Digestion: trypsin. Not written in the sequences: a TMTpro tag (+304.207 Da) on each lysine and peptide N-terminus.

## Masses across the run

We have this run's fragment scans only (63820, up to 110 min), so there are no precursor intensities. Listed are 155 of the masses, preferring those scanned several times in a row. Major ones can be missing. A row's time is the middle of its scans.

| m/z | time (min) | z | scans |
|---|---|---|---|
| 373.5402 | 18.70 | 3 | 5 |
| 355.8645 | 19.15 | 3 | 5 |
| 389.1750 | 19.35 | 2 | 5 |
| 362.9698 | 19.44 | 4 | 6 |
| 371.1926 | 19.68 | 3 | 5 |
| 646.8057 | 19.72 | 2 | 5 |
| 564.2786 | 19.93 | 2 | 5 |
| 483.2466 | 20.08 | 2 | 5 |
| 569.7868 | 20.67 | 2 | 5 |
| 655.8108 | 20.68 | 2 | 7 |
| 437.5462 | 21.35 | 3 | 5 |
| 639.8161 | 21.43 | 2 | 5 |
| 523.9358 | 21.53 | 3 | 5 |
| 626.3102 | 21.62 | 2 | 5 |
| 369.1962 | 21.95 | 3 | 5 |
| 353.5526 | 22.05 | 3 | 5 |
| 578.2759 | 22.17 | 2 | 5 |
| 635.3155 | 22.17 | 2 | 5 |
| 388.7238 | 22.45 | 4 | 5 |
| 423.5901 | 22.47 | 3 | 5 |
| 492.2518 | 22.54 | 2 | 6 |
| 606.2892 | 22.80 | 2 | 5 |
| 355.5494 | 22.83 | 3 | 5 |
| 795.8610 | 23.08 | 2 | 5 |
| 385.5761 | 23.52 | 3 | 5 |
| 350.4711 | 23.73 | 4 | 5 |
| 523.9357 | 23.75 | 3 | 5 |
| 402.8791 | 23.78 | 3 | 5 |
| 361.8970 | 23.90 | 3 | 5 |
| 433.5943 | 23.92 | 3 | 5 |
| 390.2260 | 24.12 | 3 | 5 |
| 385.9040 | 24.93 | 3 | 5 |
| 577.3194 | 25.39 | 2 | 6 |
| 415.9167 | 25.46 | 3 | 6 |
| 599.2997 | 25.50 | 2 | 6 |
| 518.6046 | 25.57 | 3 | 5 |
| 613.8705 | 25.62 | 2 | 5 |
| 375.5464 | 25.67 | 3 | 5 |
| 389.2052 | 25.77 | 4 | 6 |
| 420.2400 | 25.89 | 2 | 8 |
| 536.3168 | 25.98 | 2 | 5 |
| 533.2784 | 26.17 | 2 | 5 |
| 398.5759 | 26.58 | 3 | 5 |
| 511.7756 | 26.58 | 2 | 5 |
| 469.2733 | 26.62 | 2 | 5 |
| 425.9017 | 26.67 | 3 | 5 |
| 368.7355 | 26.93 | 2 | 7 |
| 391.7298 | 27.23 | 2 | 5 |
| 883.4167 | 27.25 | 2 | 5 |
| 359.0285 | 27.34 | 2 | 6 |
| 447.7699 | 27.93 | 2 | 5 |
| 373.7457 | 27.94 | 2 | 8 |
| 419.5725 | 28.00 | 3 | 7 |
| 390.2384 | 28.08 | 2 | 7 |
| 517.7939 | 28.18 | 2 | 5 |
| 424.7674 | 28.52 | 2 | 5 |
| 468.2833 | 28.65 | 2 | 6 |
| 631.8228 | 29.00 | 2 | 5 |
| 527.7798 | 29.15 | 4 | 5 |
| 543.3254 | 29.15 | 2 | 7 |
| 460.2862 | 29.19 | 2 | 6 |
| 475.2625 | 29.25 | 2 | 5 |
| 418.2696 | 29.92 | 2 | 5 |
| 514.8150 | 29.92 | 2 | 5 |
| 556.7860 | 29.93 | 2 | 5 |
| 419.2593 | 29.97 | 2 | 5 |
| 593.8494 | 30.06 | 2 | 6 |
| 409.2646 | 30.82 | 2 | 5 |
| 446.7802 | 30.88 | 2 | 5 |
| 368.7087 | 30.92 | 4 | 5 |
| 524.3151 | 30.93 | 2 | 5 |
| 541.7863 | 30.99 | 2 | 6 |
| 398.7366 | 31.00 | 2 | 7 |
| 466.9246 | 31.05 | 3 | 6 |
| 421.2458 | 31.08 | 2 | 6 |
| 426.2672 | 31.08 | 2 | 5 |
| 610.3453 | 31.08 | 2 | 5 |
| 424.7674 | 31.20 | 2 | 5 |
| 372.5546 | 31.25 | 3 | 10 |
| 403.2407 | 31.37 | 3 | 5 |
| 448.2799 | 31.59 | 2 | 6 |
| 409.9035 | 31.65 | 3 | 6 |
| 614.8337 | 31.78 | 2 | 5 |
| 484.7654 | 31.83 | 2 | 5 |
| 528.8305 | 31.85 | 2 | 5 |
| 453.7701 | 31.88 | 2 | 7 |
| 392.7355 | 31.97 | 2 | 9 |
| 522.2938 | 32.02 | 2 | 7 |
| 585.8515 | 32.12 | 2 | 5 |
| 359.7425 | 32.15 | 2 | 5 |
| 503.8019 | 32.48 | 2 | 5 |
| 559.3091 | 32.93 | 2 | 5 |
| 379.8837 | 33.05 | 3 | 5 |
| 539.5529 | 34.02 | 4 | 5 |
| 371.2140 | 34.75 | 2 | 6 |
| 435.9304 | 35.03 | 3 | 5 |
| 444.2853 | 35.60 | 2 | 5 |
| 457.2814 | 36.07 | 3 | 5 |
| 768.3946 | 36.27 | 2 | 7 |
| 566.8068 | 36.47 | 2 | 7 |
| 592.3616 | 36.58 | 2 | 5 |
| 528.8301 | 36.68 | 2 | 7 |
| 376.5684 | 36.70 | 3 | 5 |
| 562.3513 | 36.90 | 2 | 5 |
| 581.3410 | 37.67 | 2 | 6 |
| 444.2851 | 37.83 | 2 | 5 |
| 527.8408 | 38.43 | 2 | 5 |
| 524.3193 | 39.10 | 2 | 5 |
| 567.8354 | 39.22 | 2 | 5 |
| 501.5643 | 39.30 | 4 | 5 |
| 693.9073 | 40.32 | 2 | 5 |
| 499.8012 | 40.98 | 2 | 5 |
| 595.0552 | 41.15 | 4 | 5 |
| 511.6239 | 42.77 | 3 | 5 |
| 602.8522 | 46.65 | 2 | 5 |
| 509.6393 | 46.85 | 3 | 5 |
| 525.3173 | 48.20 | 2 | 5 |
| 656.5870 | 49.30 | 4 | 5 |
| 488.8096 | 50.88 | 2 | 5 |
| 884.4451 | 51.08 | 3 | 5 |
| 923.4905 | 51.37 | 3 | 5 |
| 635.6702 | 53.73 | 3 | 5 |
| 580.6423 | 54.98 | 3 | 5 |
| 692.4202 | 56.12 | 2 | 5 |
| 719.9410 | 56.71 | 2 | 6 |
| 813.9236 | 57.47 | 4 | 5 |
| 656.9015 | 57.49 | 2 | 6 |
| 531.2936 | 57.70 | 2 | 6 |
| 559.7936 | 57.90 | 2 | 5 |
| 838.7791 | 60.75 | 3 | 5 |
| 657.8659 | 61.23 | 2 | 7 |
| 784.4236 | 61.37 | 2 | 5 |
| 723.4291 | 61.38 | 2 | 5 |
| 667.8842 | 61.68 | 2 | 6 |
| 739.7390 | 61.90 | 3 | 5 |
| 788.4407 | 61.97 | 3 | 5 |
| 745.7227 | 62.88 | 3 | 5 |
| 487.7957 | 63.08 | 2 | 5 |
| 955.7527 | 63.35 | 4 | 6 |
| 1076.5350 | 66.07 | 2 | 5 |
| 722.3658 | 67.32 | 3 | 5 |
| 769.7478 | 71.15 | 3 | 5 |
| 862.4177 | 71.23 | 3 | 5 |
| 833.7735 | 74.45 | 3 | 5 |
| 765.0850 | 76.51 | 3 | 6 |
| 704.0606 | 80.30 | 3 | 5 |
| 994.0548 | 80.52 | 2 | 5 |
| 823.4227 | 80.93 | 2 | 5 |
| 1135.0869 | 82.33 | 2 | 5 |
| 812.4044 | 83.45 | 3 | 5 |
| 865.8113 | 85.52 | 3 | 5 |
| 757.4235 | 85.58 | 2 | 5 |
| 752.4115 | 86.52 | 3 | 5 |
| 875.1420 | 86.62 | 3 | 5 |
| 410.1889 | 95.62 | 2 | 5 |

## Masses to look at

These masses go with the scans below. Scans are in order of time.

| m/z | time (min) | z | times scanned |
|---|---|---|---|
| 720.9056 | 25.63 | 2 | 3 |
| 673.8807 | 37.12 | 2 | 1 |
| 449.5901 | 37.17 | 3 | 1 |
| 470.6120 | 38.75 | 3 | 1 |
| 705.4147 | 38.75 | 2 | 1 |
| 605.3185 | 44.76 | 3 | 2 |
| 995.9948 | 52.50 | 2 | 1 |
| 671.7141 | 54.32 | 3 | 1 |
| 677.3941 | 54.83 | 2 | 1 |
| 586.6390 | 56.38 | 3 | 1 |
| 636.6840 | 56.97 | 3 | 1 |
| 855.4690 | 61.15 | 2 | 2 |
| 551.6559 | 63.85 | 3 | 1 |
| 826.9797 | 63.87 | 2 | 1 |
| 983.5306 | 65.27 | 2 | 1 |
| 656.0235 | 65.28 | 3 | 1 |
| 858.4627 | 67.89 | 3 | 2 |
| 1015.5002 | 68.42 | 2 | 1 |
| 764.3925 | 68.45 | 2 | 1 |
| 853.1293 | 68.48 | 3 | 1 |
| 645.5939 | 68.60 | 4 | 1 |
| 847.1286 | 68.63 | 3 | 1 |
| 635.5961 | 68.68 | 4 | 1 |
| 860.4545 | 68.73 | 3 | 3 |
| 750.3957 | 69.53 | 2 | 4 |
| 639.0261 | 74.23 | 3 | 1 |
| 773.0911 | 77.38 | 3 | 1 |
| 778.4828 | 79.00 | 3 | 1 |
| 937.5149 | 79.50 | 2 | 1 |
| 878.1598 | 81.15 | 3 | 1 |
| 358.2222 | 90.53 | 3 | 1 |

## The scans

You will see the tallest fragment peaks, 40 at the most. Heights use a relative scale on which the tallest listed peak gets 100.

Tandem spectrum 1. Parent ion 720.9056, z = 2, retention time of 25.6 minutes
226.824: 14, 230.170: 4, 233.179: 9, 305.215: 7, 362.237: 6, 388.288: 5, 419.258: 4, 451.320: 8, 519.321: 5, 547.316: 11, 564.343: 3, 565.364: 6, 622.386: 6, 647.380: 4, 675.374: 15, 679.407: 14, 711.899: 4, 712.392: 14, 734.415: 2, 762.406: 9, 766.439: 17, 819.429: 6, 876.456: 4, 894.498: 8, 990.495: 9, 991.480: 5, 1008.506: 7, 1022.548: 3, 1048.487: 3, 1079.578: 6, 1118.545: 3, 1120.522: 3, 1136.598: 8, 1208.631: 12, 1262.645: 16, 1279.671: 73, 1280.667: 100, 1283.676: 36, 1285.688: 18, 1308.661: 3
Match: GGQQSGGNK
Estimated probability: 0.99
Alternatives: none
Peak assignments: 451.320 = y1, 565.364 = y2, 622.386 = y3, 679.407 = y4, 766.439 = y5, 894.498 = y6, 1022.548 = y7, 1079.578 = y8, 362.237 = b1, 419.258 = b2, 547.316 = b3, 675.374 = b4, 762.406 = b5, 819.429 = b6, 876.456 = b7, 990.495 = b8, 519.321 = a3, 647.380 = a4, 734.415 = a5, 711.899 = precursor-H2O++, 712.392 = precursor-NH3++, 305.215 = tag ion

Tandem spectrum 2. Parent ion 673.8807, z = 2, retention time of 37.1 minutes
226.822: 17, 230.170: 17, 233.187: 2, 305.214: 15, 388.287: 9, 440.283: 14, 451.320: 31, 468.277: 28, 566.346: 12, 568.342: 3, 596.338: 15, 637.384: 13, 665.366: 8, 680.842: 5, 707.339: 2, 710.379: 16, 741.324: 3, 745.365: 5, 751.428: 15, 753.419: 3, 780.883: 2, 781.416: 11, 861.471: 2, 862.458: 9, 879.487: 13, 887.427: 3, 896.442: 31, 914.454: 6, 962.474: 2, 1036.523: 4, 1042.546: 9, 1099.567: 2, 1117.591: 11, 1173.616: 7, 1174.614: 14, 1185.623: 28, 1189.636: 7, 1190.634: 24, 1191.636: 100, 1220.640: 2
Match: YQGGADK
Estimated probability: 0.70
Alternatives: YQGGDAK, 0.05
These differ by one swap of neighbours.
Peak assignments under the best match: 451.320 = y1, 566.346 = y2, 637.384 = y3, 751.428 = y5, 879.487 = y6, 468.277 = b1, 596.338 = b2, 710.379 = b4, 781.416 = b5, 896.442 = b6, 861.471 = y6-H2O, 862.458 = y6-NH3, 440.283 = a1, 568.342 = a2, 753.419 = a5, 665.366 = precursor-NH3++, 305.214 = tag ion

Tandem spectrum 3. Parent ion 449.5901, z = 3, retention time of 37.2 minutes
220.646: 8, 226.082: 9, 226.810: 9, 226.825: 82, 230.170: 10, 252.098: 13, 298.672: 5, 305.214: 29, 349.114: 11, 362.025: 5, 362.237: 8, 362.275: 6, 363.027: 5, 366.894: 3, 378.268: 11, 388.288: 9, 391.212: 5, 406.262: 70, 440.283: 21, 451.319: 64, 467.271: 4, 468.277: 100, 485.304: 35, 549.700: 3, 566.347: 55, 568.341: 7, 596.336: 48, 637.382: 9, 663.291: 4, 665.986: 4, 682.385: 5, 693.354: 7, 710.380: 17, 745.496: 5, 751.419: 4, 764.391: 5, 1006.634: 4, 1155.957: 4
Match: YQGGDAK
Estimated probability: 0.60
Alternatives: YQGGADK, 0.20
These differ by one swap of neighbours.
Peak assignments under the best match: 451.319 = y1, 637.382 = y3, 751.419 = y5, 468.277 = b1, 596.336 = b2, 710.380 = b4, 693.354 = b4-NH3, 440.283 = a1, 568.341 = a2, 682.385 = a4, 305.214 = tag ion

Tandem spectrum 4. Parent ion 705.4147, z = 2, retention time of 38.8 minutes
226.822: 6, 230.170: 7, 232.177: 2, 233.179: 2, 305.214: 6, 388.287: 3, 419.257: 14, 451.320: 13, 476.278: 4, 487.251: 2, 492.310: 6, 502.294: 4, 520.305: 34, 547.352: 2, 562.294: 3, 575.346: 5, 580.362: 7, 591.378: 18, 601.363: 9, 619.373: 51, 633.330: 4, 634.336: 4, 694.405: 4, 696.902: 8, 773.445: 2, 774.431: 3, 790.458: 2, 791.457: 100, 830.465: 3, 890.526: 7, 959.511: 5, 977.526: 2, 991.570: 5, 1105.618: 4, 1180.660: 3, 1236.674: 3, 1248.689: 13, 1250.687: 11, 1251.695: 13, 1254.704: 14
Match: NTVPNEK
Estimated probability: 0.99
Alternatives: none
Peak assignments: 451.320 = y1, 580.362 = y2, 694.405 = y3, 791.457 = y4, 890.526 = y5, 991.570 = y6, 419.257 = b1, 520.305 = b2, 619.373 = b3, 830.465 = b5, 959.511 = b6, 773.445 = y4-H2O, 774.431 = y4-NH3, 502.294 = b2-H2O, 601.363 = b3-H2O, 492.310 = a2, 591.378 = a3, 696.902 = precursor-NH3++, 305.214 = tag ion

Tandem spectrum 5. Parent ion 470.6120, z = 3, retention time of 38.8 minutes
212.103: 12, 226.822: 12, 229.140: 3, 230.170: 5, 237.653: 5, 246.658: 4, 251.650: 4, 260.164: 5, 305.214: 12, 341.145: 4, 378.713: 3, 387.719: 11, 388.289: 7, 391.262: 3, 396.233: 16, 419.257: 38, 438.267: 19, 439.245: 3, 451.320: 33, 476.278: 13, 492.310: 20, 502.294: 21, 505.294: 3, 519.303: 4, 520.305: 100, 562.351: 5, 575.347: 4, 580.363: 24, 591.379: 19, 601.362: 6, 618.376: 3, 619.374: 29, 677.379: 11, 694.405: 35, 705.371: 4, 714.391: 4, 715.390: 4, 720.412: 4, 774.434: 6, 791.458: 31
Same neutral mass as scan 4, at another charge and at about the same time. Recurring here: scan 4's b1, b2, b3, y1, y2, y3 and y4.
Match: NTVPNEK
Estimated probability: 0.99
Alternatives: none
Peak assignments: 451.320 = y1, 580.363 = y2, 694.405 = y3, 791.458 = y4, 396.233 = y4++, 419.257 = b1, 520.305 = b2, 619.374 = b3, 562.351 = y2-H2O, 677.379 = y3-NH3, 774.434 = y4-NH3, 387.719 = y4-NH3++, 502.294 = b2-H2O, 601.362 = b3-H2O, 391.262 = a1, 492.310 = a2, 591.379 = a3, 212.103 = PN internal, 341.145 = PNE internal, 305.214 = tag ion

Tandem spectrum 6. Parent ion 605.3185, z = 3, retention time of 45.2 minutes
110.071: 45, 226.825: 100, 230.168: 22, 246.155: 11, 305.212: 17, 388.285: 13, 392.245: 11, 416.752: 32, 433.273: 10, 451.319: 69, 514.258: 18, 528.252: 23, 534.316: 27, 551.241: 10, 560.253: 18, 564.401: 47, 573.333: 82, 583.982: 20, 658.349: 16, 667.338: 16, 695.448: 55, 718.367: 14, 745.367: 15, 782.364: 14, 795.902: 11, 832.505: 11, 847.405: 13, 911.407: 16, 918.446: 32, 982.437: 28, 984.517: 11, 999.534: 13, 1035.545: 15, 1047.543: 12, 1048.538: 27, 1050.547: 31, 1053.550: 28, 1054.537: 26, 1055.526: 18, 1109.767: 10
Match: SM(+15.99)GADEAHMIK
Estimated probability: 0.99
Alternatives: none
Peak assignments: 451.319 = y1, 564.401 = y2, 695.448 = y3, 832.505 = y4, 416.752 = y4++, 392.245 = b1, 667.338 = b4, 782.364 = b5, 911.407 = b6, 982.437 = b7, 560.253 = b8++, 718.367 = b5-CH4SO, 847.405 = b6-CH4SO, 918.446 = b7-CH4SO, 583.982 = precursor-CH4SO+++, 110.071 = imm H, 305.212 = tag ion

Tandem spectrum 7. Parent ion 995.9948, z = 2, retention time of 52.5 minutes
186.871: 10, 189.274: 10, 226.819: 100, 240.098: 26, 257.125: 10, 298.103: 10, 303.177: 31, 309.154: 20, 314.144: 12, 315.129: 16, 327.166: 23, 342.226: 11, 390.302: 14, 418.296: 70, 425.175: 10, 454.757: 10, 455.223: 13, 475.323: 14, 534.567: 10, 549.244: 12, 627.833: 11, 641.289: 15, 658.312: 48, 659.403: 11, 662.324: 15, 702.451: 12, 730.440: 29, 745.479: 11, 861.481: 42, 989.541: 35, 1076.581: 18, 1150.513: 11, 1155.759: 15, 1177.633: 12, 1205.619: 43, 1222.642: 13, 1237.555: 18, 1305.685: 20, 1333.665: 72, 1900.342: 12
Match: LGPSAMQSEQPTQQQG
Estimated probability: 0.99
Alternatives: none
Peak assignments: 658.312 = y6, 418.296 = b1, 475.323 = b2, 659.403 = b4, 730.440 = b5, 861.481 = b6, 989.541 = b7, 1076.581 = b8, 1205.619 = b9, 1333.665 = b10, 314.144 = y3-H2O, 315.129 = y3-NH3, 641.289 = y6-NH3, 390.302 = a1, 1305.685 = a10, 257.125 = QQ internal, 309.154 = QPT-H2O internal, 327.166 = QPT internal, 455.223 = QPTQ internal

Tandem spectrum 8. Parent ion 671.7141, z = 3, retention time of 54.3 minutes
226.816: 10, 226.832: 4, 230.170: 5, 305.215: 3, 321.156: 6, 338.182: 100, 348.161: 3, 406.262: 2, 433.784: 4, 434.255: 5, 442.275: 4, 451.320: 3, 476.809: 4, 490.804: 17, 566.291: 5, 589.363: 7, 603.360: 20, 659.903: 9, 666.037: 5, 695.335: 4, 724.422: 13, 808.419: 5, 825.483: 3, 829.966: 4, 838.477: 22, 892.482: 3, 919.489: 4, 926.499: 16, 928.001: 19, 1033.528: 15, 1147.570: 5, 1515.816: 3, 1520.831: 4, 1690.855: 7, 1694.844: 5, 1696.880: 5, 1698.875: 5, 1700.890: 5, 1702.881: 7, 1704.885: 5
Match: EKNPQIEIDYR
Estimated probability: 0.99
Alternatives: none
Peak assignments: 338.182 = y2, 566.291 = y4, 695.335 = y5, 808.419 = y6, 1033.528 = y8, 1147.570 = y9, 434.255 = b1, 433.784 = b2++, 490.804 = b3++, 603.360 = b5++, 659.903 = b6++, 724.422 = b7++, 838.477 = b9++, 321.156 = y2-NH3, 829.966 = b9-NH3++, 406.262 = a1, 666.037 = precursor-NH3+++, 305.215 = tag ion

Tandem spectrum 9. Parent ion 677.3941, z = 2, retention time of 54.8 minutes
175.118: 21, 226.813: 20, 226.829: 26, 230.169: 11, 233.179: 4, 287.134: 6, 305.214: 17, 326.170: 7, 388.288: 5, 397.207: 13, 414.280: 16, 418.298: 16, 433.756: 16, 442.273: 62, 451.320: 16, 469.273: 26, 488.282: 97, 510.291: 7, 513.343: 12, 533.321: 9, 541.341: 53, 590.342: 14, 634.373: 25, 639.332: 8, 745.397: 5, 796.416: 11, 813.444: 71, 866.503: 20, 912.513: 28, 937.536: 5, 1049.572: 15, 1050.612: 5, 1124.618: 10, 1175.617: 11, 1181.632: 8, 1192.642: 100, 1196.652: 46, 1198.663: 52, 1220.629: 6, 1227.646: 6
Match: HVPLDALER
Estimated probability: 0.99
Alternatives: none
Peak assignments: 175.118 = y1, 488.282 = y4, 813.444 = y7, 912.513 = y8, 442.273 = b1, 541.341 = b2, 866.503 = b5, 433.756 = b5++, 937.536 = b6, 469.273 = b6++, 590.342 = b8++, 287.134 = y2-NH3, 796.416 = y7-NH3, 414.280 = a1, 513.343 = a2, 326.170 = PLD internal, 397.207 = PLDA internal, 510.291 = PLDAL internal, 639.332 = PLDALE internal, 305.214 = tag ion

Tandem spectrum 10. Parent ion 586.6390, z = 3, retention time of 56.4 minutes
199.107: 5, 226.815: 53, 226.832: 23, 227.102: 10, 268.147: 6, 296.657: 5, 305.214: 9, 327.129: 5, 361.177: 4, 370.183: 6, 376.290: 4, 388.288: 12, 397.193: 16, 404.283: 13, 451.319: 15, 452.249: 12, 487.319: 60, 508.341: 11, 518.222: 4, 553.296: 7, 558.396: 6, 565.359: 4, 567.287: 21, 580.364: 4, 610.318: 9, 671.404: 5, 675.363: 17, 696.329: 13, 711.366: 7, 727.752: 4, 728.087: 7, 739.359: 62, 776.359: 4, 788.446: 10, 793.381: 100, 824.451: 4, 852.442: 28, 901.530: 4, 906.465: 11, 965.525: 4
Match: M(+15.99)TGEILPEYQTR
Estimated probability: 0.99
Alternatives: none
Peak assignments: 567.287 = y4, 696.329 = y5, 793.381 = y6, 397.193 = y6++, 906.465 = y7, 452.249 = b1, 553.296 = b2, 610.318 = b3, 739.359 = b4, 852.442 = b5, 965.525 = b6, 776.359 = y6-NH3, 675.363 = b4-CH4SO, 788.446 = b5-CH4SO, 901.530 = b6-CH4SO, 711.366 = a4, 824.451 = a5, 199.107 = PE-CO internal, 227.102 = PE internal, 518.222 = PEYQ internal, 305.214 = tag ion

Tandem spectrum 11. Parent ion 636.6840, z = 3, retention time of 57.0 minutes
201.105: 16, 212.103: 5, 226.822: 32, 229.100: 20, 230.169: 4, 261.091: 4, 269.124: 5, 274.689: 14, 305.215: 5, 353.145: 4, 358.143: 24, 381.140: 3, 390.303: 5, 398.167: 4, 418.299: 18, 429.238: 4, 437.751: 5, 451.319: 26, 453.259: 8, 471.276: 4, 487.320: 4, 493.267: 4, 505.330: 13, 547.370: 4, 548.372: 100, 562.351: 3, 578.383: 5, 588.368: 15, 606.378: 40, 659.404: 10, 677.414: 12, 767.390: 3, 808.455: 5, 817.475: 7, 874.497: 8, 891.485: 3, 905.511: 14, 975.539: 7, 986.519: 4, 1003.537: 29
Match: ISTPNGEPMEPK
Estimated probability: 0.99
Alternatives: none
Peak assignments: 451.319 = y1, 548.372 = y2, 274.689 = y2++, 677.414 = y3, 808.455 = y4, 905.511 = y5, 453.259 = y5++, 418.299 = b1, 505.330 = b2, 606.378 = b3, 817.475 = b5, 874.497 = b6, 1003.537 = b7, 659.404 = y3-H2O, 487.320 = b2-H2O, 588.368 = b3-H2O, 986.519 = b7-NH3, 390.303 = a1, 578.383 = a3, 975.539 = a7, 201.105 = PM-CO internal, 212.103 = PN internal, 229.100 = PM internal, 261.091 = ME internal, 269.124 = PNG internal, 358.143 = EPM internal, 398.167 = PNGE internal, 305.215 = tag ion

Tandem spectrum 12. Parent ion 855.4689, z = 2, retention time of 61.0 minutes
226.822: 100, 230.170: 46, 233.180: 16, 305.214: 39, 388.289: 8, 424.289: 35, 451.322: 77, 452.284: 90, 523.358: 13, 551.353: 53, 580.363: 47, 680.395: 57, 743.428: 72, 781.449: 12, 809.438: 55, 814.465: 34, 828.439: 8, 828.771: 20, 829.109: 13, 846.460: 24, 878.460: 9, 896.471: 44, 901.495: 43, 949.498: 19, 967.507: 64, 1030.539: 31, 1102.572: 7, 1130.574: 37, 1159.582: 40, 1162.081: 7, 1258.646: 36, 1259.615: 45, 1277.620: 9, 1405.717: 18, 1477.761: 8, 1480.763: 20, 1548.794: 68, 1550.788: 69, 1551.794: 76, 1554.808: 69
Match: FVEESAYEK
Estimated probability: 0.99
Alternatives: none
Peak assignments: 451.322 = y1, 580.363 = y2, 743.428 = y3, 814.465 = y4, 901.495 = y5, 1030.539 = y6, 1159.582 = y7, 1258.646 = y8, 452.284 = b1, 551.353 = b2, 680.395 = b3, 809.438 = b4, 896.471 = b5, 967.507 = b6, 1130.574 = b7, 1259.615 = b8, 878.460 = b5-H2O, 949.498 = b6-H2O, 424.289 = a1, 523.358 = a2, 781.449 = a4, 1102.572 = a7, 846.460 = precursor-H2O++, 305.214 = tag ion

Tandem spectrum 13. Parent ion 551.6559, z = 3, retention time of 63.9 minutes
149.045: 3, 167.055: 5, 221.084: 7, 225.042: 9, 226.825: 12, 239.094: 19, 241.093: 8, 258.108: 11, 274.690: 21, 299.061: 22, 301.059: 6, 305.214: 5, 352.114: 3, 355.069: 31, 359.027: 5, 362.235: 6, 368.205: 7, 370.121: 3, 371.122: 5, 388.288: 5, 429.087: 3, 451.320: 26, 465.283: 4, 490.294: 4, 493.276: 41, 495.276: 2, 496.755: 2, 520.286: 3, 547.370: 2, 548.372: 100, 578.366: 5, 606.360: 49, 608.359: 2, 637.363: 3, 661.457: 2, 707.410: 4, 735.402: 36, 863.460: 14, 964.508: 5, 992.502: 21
Match: GMIEQEIPK
Estimated probability: 0.99
Alternatives: none
Peak assignments: 451.320 = y1, 548.372 = y2, 274.690 = y2++, 661.457 = y3, 362.235 = b1, 493.276 = b2, 606.360 = b3, 735.402 = b4, 863.460 = b5, 992.502 = b6, 637.363 = y8-H2O++, 465.283 = a2, 578.366 = a3, 707.410 = a4, 964.508 = a6, 258.108 = EQ internal, 305.214 = tag ion

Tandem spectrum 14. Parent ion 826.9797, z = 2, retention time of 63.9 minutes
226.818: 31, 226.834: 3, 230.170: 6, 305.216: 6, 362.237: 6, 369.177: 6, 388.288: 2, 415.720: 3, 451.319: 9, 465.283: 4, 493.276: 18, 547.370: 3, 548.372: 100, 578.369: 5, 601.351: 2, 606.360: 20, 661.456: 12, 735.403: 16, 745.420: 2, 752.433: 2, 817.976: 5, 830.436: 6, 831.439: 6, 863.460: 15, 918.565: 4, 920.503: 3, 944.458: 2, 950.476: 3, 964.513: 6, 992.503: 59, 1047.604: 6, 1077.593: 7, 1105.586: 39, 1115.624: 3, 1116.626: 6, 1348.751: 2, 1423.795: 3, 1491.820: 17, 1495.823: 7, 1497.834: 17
Same neutral mass as scan 13, in a different charge state and at about the same time. The peaks in common include that scan's b2, b3, b4, b5, b6, y1, y2 and y3.
Match: GMIEQEIPK
Estimated probability: 0.99
Alternatives: none
Peak assignments: 451.319 = y1, 548.372 = y2, 661.456 = y3, 918.565 = y5, 1047.604 = y6, 362.237 = b1, 493.276 = b2, 606.360 = b3, 735.403 = b4, 863.460 = b5, 992.503 = b6, 1105.586 = b7, 465.283 = a2, 578.369 = a3, 964.513 = a6, 1077.593 = a7, 817.976 = precursor-H2O++, 305.216 = tag ion

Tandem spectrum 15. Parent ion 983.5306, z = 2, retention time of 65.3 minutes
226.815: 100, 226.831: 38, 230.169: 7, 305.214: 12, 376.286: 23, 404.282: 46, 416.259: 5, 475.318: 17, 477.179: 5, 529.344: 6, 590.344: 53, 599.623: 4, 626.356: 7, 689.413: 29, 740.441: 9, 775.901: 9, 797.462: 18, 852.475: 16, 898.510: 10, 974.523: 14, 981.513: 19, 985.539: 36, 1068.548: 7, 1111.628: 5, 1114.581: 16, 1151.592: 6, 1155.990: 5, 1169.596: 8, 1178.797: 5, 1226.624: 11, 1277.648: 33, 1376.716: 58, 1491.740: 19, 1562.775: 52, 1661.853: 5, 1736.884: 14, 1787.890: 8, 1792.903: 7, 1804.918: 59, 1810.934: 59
Match: VADVYESTGPNIIQR
Estimated probability: 0.99
Alternatives: none
Peak assignments: 416.259 = y3, 529.344 = y4, 740.441 = y6, 797.462 = y7, 898.510 = y8, 985.539 = y9, 1114.581 = y10, 1277.648 = y11, 1376.716 = y12, 1491.740 = y13, 1562.775 = y14, 404.282 = b1, 475.318 = b2, 590.344 = b3, 689.413 = b4, 852.475 = b5, 981.513 = b6, 1068.548 = b7, 1169.596 = b8, 1226.624 = b9, 626.356 = y5-NH3, 1151.592 = b8-H2O, 376.286 = a1, 974.523 = precursor-H2O++, 305.214 = tag ion

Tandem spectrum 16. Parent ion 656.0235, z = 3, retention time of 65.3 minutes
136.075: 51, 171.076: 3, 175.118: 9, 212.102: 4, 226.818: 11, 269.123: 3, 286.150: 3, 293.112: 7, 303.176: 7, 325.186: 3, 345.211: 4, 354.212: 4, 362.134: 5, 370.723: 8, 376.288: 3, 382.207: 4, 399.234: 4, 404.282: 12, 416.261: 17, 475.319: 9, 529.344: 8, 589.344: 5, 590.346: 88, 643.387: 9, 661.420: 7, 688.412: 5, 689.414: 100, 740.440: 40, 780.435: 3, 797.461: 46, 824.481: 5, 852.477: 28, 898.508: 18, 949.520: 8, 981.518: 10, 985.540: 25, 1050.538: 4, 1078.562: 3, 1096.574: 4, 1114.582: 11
Same neutral mass as scan 15, in a different charge state and at about the same time. Recurring here: scan 15's b6, y3, y4, y6, y7, y8, y9 and y10.
Match: VADVYESTGPNIIQR
Estimated probability: 0.99
Alternatives: none
Peak assignments: 175.118 = y1, 303.176 = y2, 416.261 = y3, 529.344 = y4, 643.387 = y5, 740.440 = y6, 370.723 = y6++, 797.461 = y7, 399.234 = y7++, 898.508 = y8, 985.540 = y9, 1114.582 = y10, 404.282 = b1, 475.319 = b2, 590.346 = b3, 689.414 = b4, 852.477 = b5, 981.518 = b6, 286.150 = y2-NH3, 780.435 = y7-NH3, 1096.574 = y10-H2O, 1050.538 = b7-H2O, 376.288 = a1, 661.420 = a4, 824.481 = a5, 212.102 = PN internal, 269.123 = GPN internal, 293.112 = YE internal, 325.186 = PNI internal, 382.207 = GPNI internal, 136.075 = imm Y

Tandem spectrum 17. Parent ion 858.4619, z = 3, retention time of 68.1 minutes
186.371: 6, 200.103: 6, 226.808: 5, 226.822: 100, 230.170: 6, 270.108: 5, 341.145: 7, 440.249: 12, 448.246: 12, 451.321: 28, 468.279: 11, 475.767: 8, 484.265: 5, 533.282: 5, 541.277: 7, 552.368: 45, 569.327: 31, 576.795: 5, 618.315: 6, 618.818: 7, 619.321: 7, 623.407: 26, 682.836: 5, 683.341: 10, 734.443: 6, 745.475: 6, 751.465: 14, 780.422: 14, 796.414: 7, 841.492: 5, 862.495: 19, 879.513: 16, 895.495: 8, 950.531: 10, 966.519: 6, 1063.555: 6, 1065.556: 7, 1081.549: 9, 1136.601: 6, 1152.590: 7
Match: YTP(+15.99)NVADATEAQIQQATK
Estimated probability: 0.40
Alternatives: none
Peak assignments: 451.321 = y1, 552.368 = y2, 623.407 = y3, 751.465 = y4, 468.279 = b1, 569.327 = b2, 796.414 = b4, 895.495 = b5, 966.519 = b6, 1081.549 = b7, 1152.590 = b8, 734.443 = y4-NH3, 862.495 = y5-NH3, 200.103 = AQ internal

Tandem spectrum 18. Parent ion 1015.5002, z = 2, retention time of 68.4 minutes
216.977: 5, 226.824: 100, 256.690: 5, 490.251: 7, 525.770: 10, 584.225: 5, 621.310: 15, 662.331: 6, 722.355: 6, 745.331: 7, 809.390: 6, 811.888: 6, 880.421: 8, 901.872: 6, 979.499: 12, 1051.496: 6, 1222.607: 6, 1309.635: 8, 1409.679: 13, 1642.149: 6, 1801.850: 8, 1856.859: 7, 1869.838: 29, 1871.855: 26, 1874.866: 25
Match: GGSDTSAVAMAAAFNAER
Estimated probability: 0.90
Alternatives: none
Peak assignments: 1051.496 = y10, 1409.679 = y14, 621.310 = b4, 722.355 = b5, 809.390 = b6, 880.421 = b7, 979.499 = b8

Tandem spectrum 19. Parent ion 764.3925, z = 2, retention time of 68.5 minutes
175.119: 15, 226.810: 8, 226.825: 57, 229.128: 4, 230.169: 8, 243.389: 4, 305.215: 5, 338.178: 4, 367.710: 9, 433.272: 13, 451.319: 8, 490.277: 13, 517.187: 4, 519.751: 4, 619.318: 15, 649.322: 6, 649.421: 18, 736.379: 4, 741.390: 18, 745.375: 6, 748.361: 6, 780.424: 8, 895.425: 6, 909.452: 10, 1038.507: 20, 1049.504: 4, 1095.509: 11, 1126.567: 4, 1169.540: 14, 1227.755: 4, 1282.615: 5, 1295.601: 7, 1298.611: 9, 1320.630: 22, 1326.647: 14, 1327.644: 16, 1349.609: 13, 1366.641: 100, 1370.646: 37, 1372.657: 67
Match: QAT(+27.99)FEEMIAR
Estimated probability: 0.90
Alternatives: none
Peak assignments: 175.119 = y1, 490.277 = y4, 619.318 = y5, 748.361 = y6, 895.425 = y7, 1095.509 = y9, 433.272 = b1, 780.424 = b4, 909.452 = b5, 1038.507 = b6, 1169.540 = b7, 1282.615 = b8, 229.128 = y2-NH3, 305.215 = tag ion

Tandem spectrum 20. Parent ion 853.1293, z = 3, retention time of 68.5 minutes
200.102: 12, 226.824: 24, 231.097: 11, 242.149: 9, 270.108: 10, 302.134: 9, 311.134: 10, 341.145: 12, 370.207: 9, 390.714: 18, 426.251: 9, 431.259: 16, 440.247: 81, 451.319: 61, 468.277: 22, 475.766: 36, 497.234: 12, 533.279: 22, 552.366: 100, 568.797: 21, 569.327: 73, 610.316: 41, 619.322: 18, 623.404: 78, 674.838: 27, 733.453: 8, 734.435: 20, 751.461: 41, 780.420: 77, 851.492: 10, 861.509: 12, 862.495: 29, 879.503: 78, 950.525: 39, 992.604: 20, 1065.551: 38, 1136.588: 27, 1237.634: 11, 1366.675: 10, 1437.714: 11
Match: YTPNVADATEAQIQQATK
Estimated probability: 0.99
Alternatives: none
Peak assignments: 451.319 = y1, 552.366 = y2, 623.404 = y3, 751.461 = y4, 992.604 = y6, 468.277 = b1, 569.327 = b2, 780.420 = b4, 950.525 = b6, 1065.551 = b7, 1136.588 = b8, 1237.634 = b9, 1366.675 = b10, 1437.714 = b11, 733.453 = y4-H2O, 734.435 = y4-NH3, 861.509 = y5-H2O, 862.495 = y5-NH3, 431.259 = y5-H2O++, 200.102 = AQ internal, 231.097 = TE internal, 242.149 = QI internal, 302.134 = ATE internal, 370.207 = QIQ internal, 497.234 = PNVAD internal

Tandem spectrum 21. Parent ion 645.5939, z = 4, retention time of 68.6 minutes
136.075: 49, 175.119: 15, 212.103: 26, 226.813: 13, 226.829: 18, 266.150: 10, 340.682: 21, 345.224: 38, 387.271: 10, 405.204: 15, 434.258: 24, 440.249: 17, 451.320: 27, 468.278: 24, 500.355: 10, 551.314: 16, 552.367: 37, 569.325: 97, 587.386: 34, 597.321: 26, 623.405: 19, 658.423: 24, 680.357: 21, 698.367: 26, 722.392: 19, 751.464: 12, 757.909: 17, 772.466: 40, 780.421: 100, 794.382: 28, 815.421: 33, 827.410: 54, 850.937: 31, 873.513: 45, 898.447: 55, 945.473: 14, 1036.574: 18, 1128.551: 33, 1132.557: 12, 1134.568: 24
Compared with scan 20, this peptide measures about 21.98 Da heavier. Shared peaks include that scan's b1, b2, b4, y1, y2, y3 and y4.
Match: YTPNVADATEAQIQQATK and a sodium ion in place of a proton (+21.982 Da), position not fixed by the fragments
Estimated probability: 0.90
Alternatives: none
Peak assignments: 451.320 = y1, 552.367 = y2, 623.405 = y3, 751.464 = y4, 722.392 = y10++, 757.909 = y11++, 815.421 = y12++, 850.937 = y13++, 468.278 = b1, 569.325 = b2, 780.421 = b4, 551.314 = b2-H2O, 212.103 = PN internal, 136.075 = imm Y

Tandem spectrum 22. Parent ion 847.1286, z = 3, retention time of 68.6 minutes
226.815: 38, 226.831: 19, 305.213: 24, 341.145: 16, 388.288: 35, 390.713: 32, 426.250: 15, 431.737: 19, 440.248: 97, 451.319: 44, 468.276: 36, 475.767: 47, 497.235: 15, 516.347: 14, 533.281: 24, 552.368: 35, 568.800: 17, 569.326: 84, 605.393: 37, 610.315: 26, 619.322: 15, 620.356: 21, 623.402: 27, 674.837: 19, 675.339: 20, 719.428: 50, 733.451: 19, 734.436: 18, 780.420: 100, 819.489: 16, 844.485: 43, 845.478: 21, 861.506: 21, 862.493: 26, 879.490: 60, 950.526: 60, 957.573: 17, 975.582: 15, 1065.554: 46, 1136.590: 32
Match: no confident match

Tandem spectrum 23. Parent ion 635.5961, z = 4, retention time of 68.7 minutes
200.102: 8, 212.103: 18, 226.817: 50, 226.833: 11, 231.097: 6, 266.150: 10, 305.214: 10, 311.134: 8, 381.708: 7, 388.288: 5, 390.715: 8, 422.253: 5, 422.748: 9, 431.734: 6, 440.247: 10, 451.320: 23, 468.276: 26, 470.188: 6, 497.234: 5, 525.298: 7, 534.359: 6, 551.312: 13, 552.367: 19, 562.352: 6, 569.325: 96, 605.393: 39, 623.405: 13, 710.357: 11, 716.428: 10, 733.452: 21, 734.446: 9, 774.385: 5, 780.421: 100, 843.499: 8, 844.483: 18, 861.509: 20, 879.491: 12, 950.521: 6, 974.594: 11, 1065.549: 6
Match: no confident match

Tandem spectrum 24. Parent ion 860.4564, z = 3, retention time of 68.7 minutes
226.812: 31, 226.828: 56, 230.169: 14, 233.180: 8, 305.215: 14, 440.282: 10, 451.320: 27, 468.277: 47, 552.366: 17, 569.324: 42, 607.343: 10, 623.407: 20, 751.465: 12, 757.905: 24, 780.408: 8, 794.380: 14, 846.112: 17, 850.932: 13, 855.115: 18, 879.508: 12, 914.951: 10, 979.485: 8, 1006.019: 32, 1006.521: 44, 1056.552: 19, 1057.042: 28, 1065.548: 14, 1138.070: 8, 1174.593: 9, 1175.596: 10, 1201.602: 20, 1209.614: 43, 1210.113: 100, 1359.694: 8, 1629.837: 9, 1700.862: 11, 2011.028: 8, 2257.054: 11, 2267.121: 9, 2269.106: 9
The same neutral mass as scan 21, in a different charge state and at about the same time. Recurring here: that scan's b2, b4, y1, y2, y3, y4, y11++ and y13++.
Match: YTPNVADATEAQIQQATK plus a sodium ion in place of a proton (+21.982 Da), site not determined
Estimated probability: 0.90
Alternatives: none
Peak assignments: 451.320 = y1, 552.366 = y2, 623.407 = y3, 751.465 = y4, 879.508 = y5, 757.905 = y11++, 1629.837 = y12, 850.932 = y13++, 2011.028 = y16, 1006.019 = y16++, 1056.552 = y17++, 468.277 = b1, 569.324 = b2, 780.408 = b4, 1065.548 = b7, 1700.862 = b13, 440.282 = a1, 305.215 = tag ion, 1006.521 = y16++ M+1

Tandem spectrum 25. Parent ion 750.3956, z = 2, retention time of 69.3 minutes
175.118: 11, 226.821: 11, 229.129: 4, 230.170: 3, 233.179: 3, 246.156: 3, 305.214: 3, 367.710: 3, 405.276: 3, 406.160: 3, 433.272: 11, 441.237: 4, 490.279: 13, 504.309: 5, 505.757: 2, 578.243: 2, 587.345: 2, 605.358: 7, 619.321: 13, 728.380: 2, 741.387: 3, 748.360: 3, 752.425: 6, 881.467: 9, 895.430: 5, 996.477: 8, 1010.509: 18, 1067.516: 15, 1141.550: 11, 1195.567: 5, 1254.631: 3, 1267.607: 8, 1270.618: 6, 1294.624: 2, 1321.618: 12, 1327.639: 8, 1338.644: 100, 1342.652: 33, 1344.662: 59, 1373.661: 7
Compared with scan 19, this peptide measures about 27.99 Da lighter. Recurring here: that scan's b1, y1, y4, y5, y6 and y7. Moved by the same mass: scan 19's b4 to 752.425, b5 to 881.467, b6 to 1010.509, b7 to 1141.550, b8 to 1254.631.
Match: QATFEEMIAR
Estimated probability: 0.99
Alternatives: none
Peak assignments: 175.118 = y1, 246.156 = y2, 490.279 = y4, 619.321 = y5, 748.360 = y6, 895.430 = y7, 996.477 = y8, 1067.516 = y9, 433.272 = b1, 504.309 = b2, 605.358 = b3, 752.425 = b4, 881.467 = b5, 1010.509 = b6, 1141.550 = b7, 1254.631 = b8, 229.129 = y2-NH3, 587.345 = b3-H2O, 405.276 = a1, 741.387 = precursor-H2O++, 406.160 = FEE internal, 305.214 = tag ion

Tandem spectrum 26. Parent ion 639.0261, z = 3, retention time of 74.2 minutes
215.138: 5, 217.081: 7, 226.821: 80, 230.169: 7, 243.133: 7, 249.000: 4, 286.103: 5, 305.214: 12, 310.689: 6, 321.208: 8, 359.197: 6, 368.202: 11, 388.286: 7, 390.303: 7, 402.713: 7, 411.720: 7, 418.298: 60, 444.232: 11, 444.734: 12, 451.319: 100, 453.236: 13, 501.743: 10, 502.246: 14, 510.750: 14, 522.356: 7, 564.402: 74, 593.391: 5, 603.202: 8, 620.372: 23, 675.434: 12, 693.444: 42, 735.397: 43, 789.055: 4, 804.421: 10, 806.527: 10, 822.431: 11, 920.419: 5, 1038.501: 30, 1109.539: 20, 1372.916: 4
Match: IW(+15.99)DSTDALELK
Estimated probability: 0.90
Alternatives: none
Peak assignments: 451.319 = y1, 564.402 = y2, 693.444 = y3, 806.527 = y4, 418.298 = b1, 620.372 = b2, 735.397 = b3, 822.431 = b4, 1038.501 = b6, 1109.539 = b7, 675.434 = y3-H2O, 804.421 = b4-H2O, 390.303 = a1, 215.138 = LE-CO internal, 217.081 = TD internal, 243.133 = LE internal, 305.214 = tag ion

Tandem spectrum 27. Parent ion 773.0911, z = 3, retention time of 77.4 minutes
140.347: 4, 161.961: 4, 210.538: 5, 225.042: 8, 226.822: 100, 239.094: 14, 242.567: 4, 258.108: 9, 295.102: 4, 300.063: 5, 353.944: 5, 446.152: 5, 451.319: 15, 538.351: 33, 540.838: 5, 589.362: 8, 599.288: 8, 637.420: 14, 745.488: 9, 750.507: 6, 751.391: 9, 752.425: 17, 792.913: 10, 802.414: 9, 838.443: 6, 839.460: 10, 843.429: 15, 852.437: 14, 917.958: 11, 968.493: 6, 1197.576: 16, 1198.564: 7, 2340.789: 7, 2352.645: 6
Match: NIGYSENDIQELVSK
Estimated probability: 0.99
Alternatives: none
Peak assignments: 451.319 = y1, 538.351 = y2, 637.420 = y3, 750.507 = y4, 589.362 = b3, 752.425 = b4, 839.460 = b5, 968.493 = b6, 1197.576 = b8, 446.152 = SEND internal

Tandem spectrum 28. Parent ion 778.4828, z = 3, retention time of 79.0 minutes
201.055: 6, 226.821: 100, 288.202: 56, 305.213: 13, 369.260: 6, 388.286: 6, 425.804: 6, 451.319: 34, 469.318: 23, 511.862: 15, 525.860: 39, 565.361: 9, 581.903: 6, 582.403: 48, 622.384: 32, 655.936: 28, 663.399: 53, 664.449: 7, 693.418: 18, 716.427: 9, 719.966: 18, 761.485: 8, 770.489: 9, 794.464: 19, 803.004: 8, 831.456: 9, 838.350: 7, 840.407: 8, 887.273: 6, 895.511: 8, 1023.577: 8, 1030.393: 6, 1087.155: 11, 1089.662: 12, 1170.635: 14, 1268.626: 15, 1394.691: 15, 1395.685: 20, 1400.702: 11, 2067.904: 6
Match: KLSIIFQTTAGNK
Estimated probability: 0.99
Alternatives: none
Peak assignments: 451.319 = y1, 565.361 = y2, 622.384 = y3, 693.418 = y4, 794.464 = y5, 895.511 = y6, 1023.577 = y7, 1170.635 = y8, 369.260 = b1++, 425.804 = b2++, 469.318 = b3++, 525.860 = b4++, 582.403 = b5++, 655.936 = b6++, 719.966 = b7++, 770.489 = b8++, 761.485 = b8-H2O++, 305.213 = tag ion

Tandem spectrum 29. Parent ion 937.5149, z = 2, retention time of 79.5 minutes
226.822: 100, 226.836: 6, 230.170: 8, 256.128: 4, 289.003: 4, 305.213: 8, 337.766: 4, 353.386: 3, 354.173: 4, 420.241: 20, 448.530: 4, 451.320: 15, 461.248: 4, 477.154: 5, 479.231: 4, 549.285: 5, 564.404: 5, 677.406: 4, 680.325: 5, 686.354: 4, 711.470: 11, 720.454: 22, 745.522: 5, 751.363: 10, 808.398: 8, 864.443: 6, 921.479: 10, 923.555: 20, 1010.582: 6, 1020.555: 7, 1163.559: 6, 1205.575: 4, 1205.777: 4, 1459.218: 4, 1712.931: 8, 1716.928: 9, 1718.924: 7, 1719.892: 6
Match: N(+0.98)EMALSPDFIK
Estimated probability: 0.99
Alternatives: none
Peak assignments: 451.320 = y1, 564.404 = y2, 711.470 = y3, 923.555 = y5, 1010.582 = y6, 420.241 = b1, 549.285 = b2, 680.325 = b3, 751.363 = b4, 864.443 = b5, 1163.559 = b8, 305.213 = tag ion

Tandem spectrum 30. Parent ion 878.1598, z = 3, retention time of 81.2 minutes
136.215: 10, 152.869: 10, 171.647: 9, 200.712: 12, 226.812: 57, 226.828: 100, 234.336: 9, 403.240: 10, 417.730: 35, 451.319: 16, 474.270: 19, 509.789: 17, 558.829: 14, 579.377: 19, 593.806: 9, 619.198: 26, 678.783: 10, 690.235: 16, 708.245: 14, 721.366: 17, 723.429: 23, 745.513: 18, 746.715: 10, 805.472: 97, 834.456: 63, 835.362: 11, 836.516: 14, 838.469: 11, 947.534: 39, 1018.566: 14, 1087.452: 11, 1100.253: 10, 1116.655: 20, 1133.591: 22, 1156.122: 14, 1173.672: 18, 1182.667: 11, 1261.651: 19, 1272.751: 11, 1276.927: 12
Match: EGTELLADQVVGPLTPEQK
Estimated probability: 0.99
Alternatives: none
Peak assignments: 451.319 = y1, 579.377 = y2, 805.472 = y4, 403.240 = y4++, 1116.655 = y7, 558.829 = y7++, 1173.672 = y8, 1272.751 = y9, 721.366 = b4, 834.456 = b5, 947.534 = b6, 1018.566 = b7, 1133.591 = b8, 1261.651 = b9

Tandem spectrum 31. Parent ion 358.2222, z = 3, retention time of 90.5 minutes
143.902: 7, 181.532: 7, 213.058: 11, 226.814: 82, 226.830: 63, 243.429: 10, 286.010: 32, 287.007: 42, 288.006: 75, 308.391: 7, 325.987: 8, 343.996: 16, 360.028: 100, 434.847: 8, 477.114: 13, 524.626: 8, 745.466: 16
Match: none found

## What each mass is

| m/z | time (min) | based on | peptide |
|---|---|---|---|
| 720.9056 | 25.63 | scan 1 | GGQQSGGNK |
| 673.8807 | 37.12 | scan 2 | YQGGADK (uncertain) |
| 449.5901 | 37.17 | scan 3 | YQGGDAK (uncertain) |
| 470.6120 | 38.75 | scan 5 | NTVPNEK |
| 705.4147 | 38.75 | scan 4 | NTVPNEK |
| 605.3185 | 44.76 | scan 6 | SM(+15.99)GADEAHMIK |
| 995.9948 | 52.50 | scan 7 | LGPSAMQSEQPTQQQG |
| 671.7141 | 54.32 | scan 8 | EKNPQIEIDYR |
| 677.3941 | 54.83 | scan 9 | HVPLDALER |
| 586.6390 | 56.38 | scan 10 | M(+15.99)TGEILPEYQTR |
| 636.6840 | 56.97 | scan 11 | ISTPNGEPMEPK |
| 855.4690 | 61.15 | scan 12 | FVEESAYEK |
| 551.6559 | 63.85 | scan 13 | GMIEQEIPK |
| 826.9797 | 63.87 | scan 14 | GMIEQEIPK |
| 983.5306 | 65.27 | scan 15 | VADVYESTGPNIIQR |
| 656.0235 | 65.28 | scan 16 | VADVYESTGPNIIQR |
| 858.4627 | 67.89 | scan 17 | YTP(+15.99)NVADATEAQIQQATK (only a guess) |
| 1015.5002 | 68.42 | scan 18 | GGSDTSAVAMAAAFNAER |
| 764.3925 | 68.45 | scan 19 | QAT(+27.99)FEEMIAR |
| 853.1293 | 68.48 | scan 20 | YTPNVADATEAQIQQATK |
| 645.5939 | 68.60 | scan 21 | YTPNVADATEAQIQQATK plus a sodium ion in place of a proton (+21.982 Da), site not determined |
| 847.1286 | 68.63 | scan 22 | unknown |
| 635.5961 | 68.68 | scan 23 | unknown |
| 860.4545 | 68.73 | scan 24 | YTPNVADATEAQIQQATK with a sodium ion in place of a proton (+21.982 Da); the site is not settled |
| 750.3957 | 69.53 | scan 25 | QATFEEMIAR |
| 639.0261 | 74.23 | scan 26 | IW(+15.99)DSTDALELK |
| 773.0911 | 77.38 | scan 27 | NIGYSENDIQELVSK |
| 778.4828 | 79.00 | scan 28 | KLSIIFQTTAGNK |
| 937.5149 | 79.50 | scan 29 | N(+0.98)EMALSPDFIK |
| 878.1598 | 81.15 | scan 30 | EGTELLADQVVGPLTPEQK |
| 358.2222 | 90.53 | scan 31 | unknown |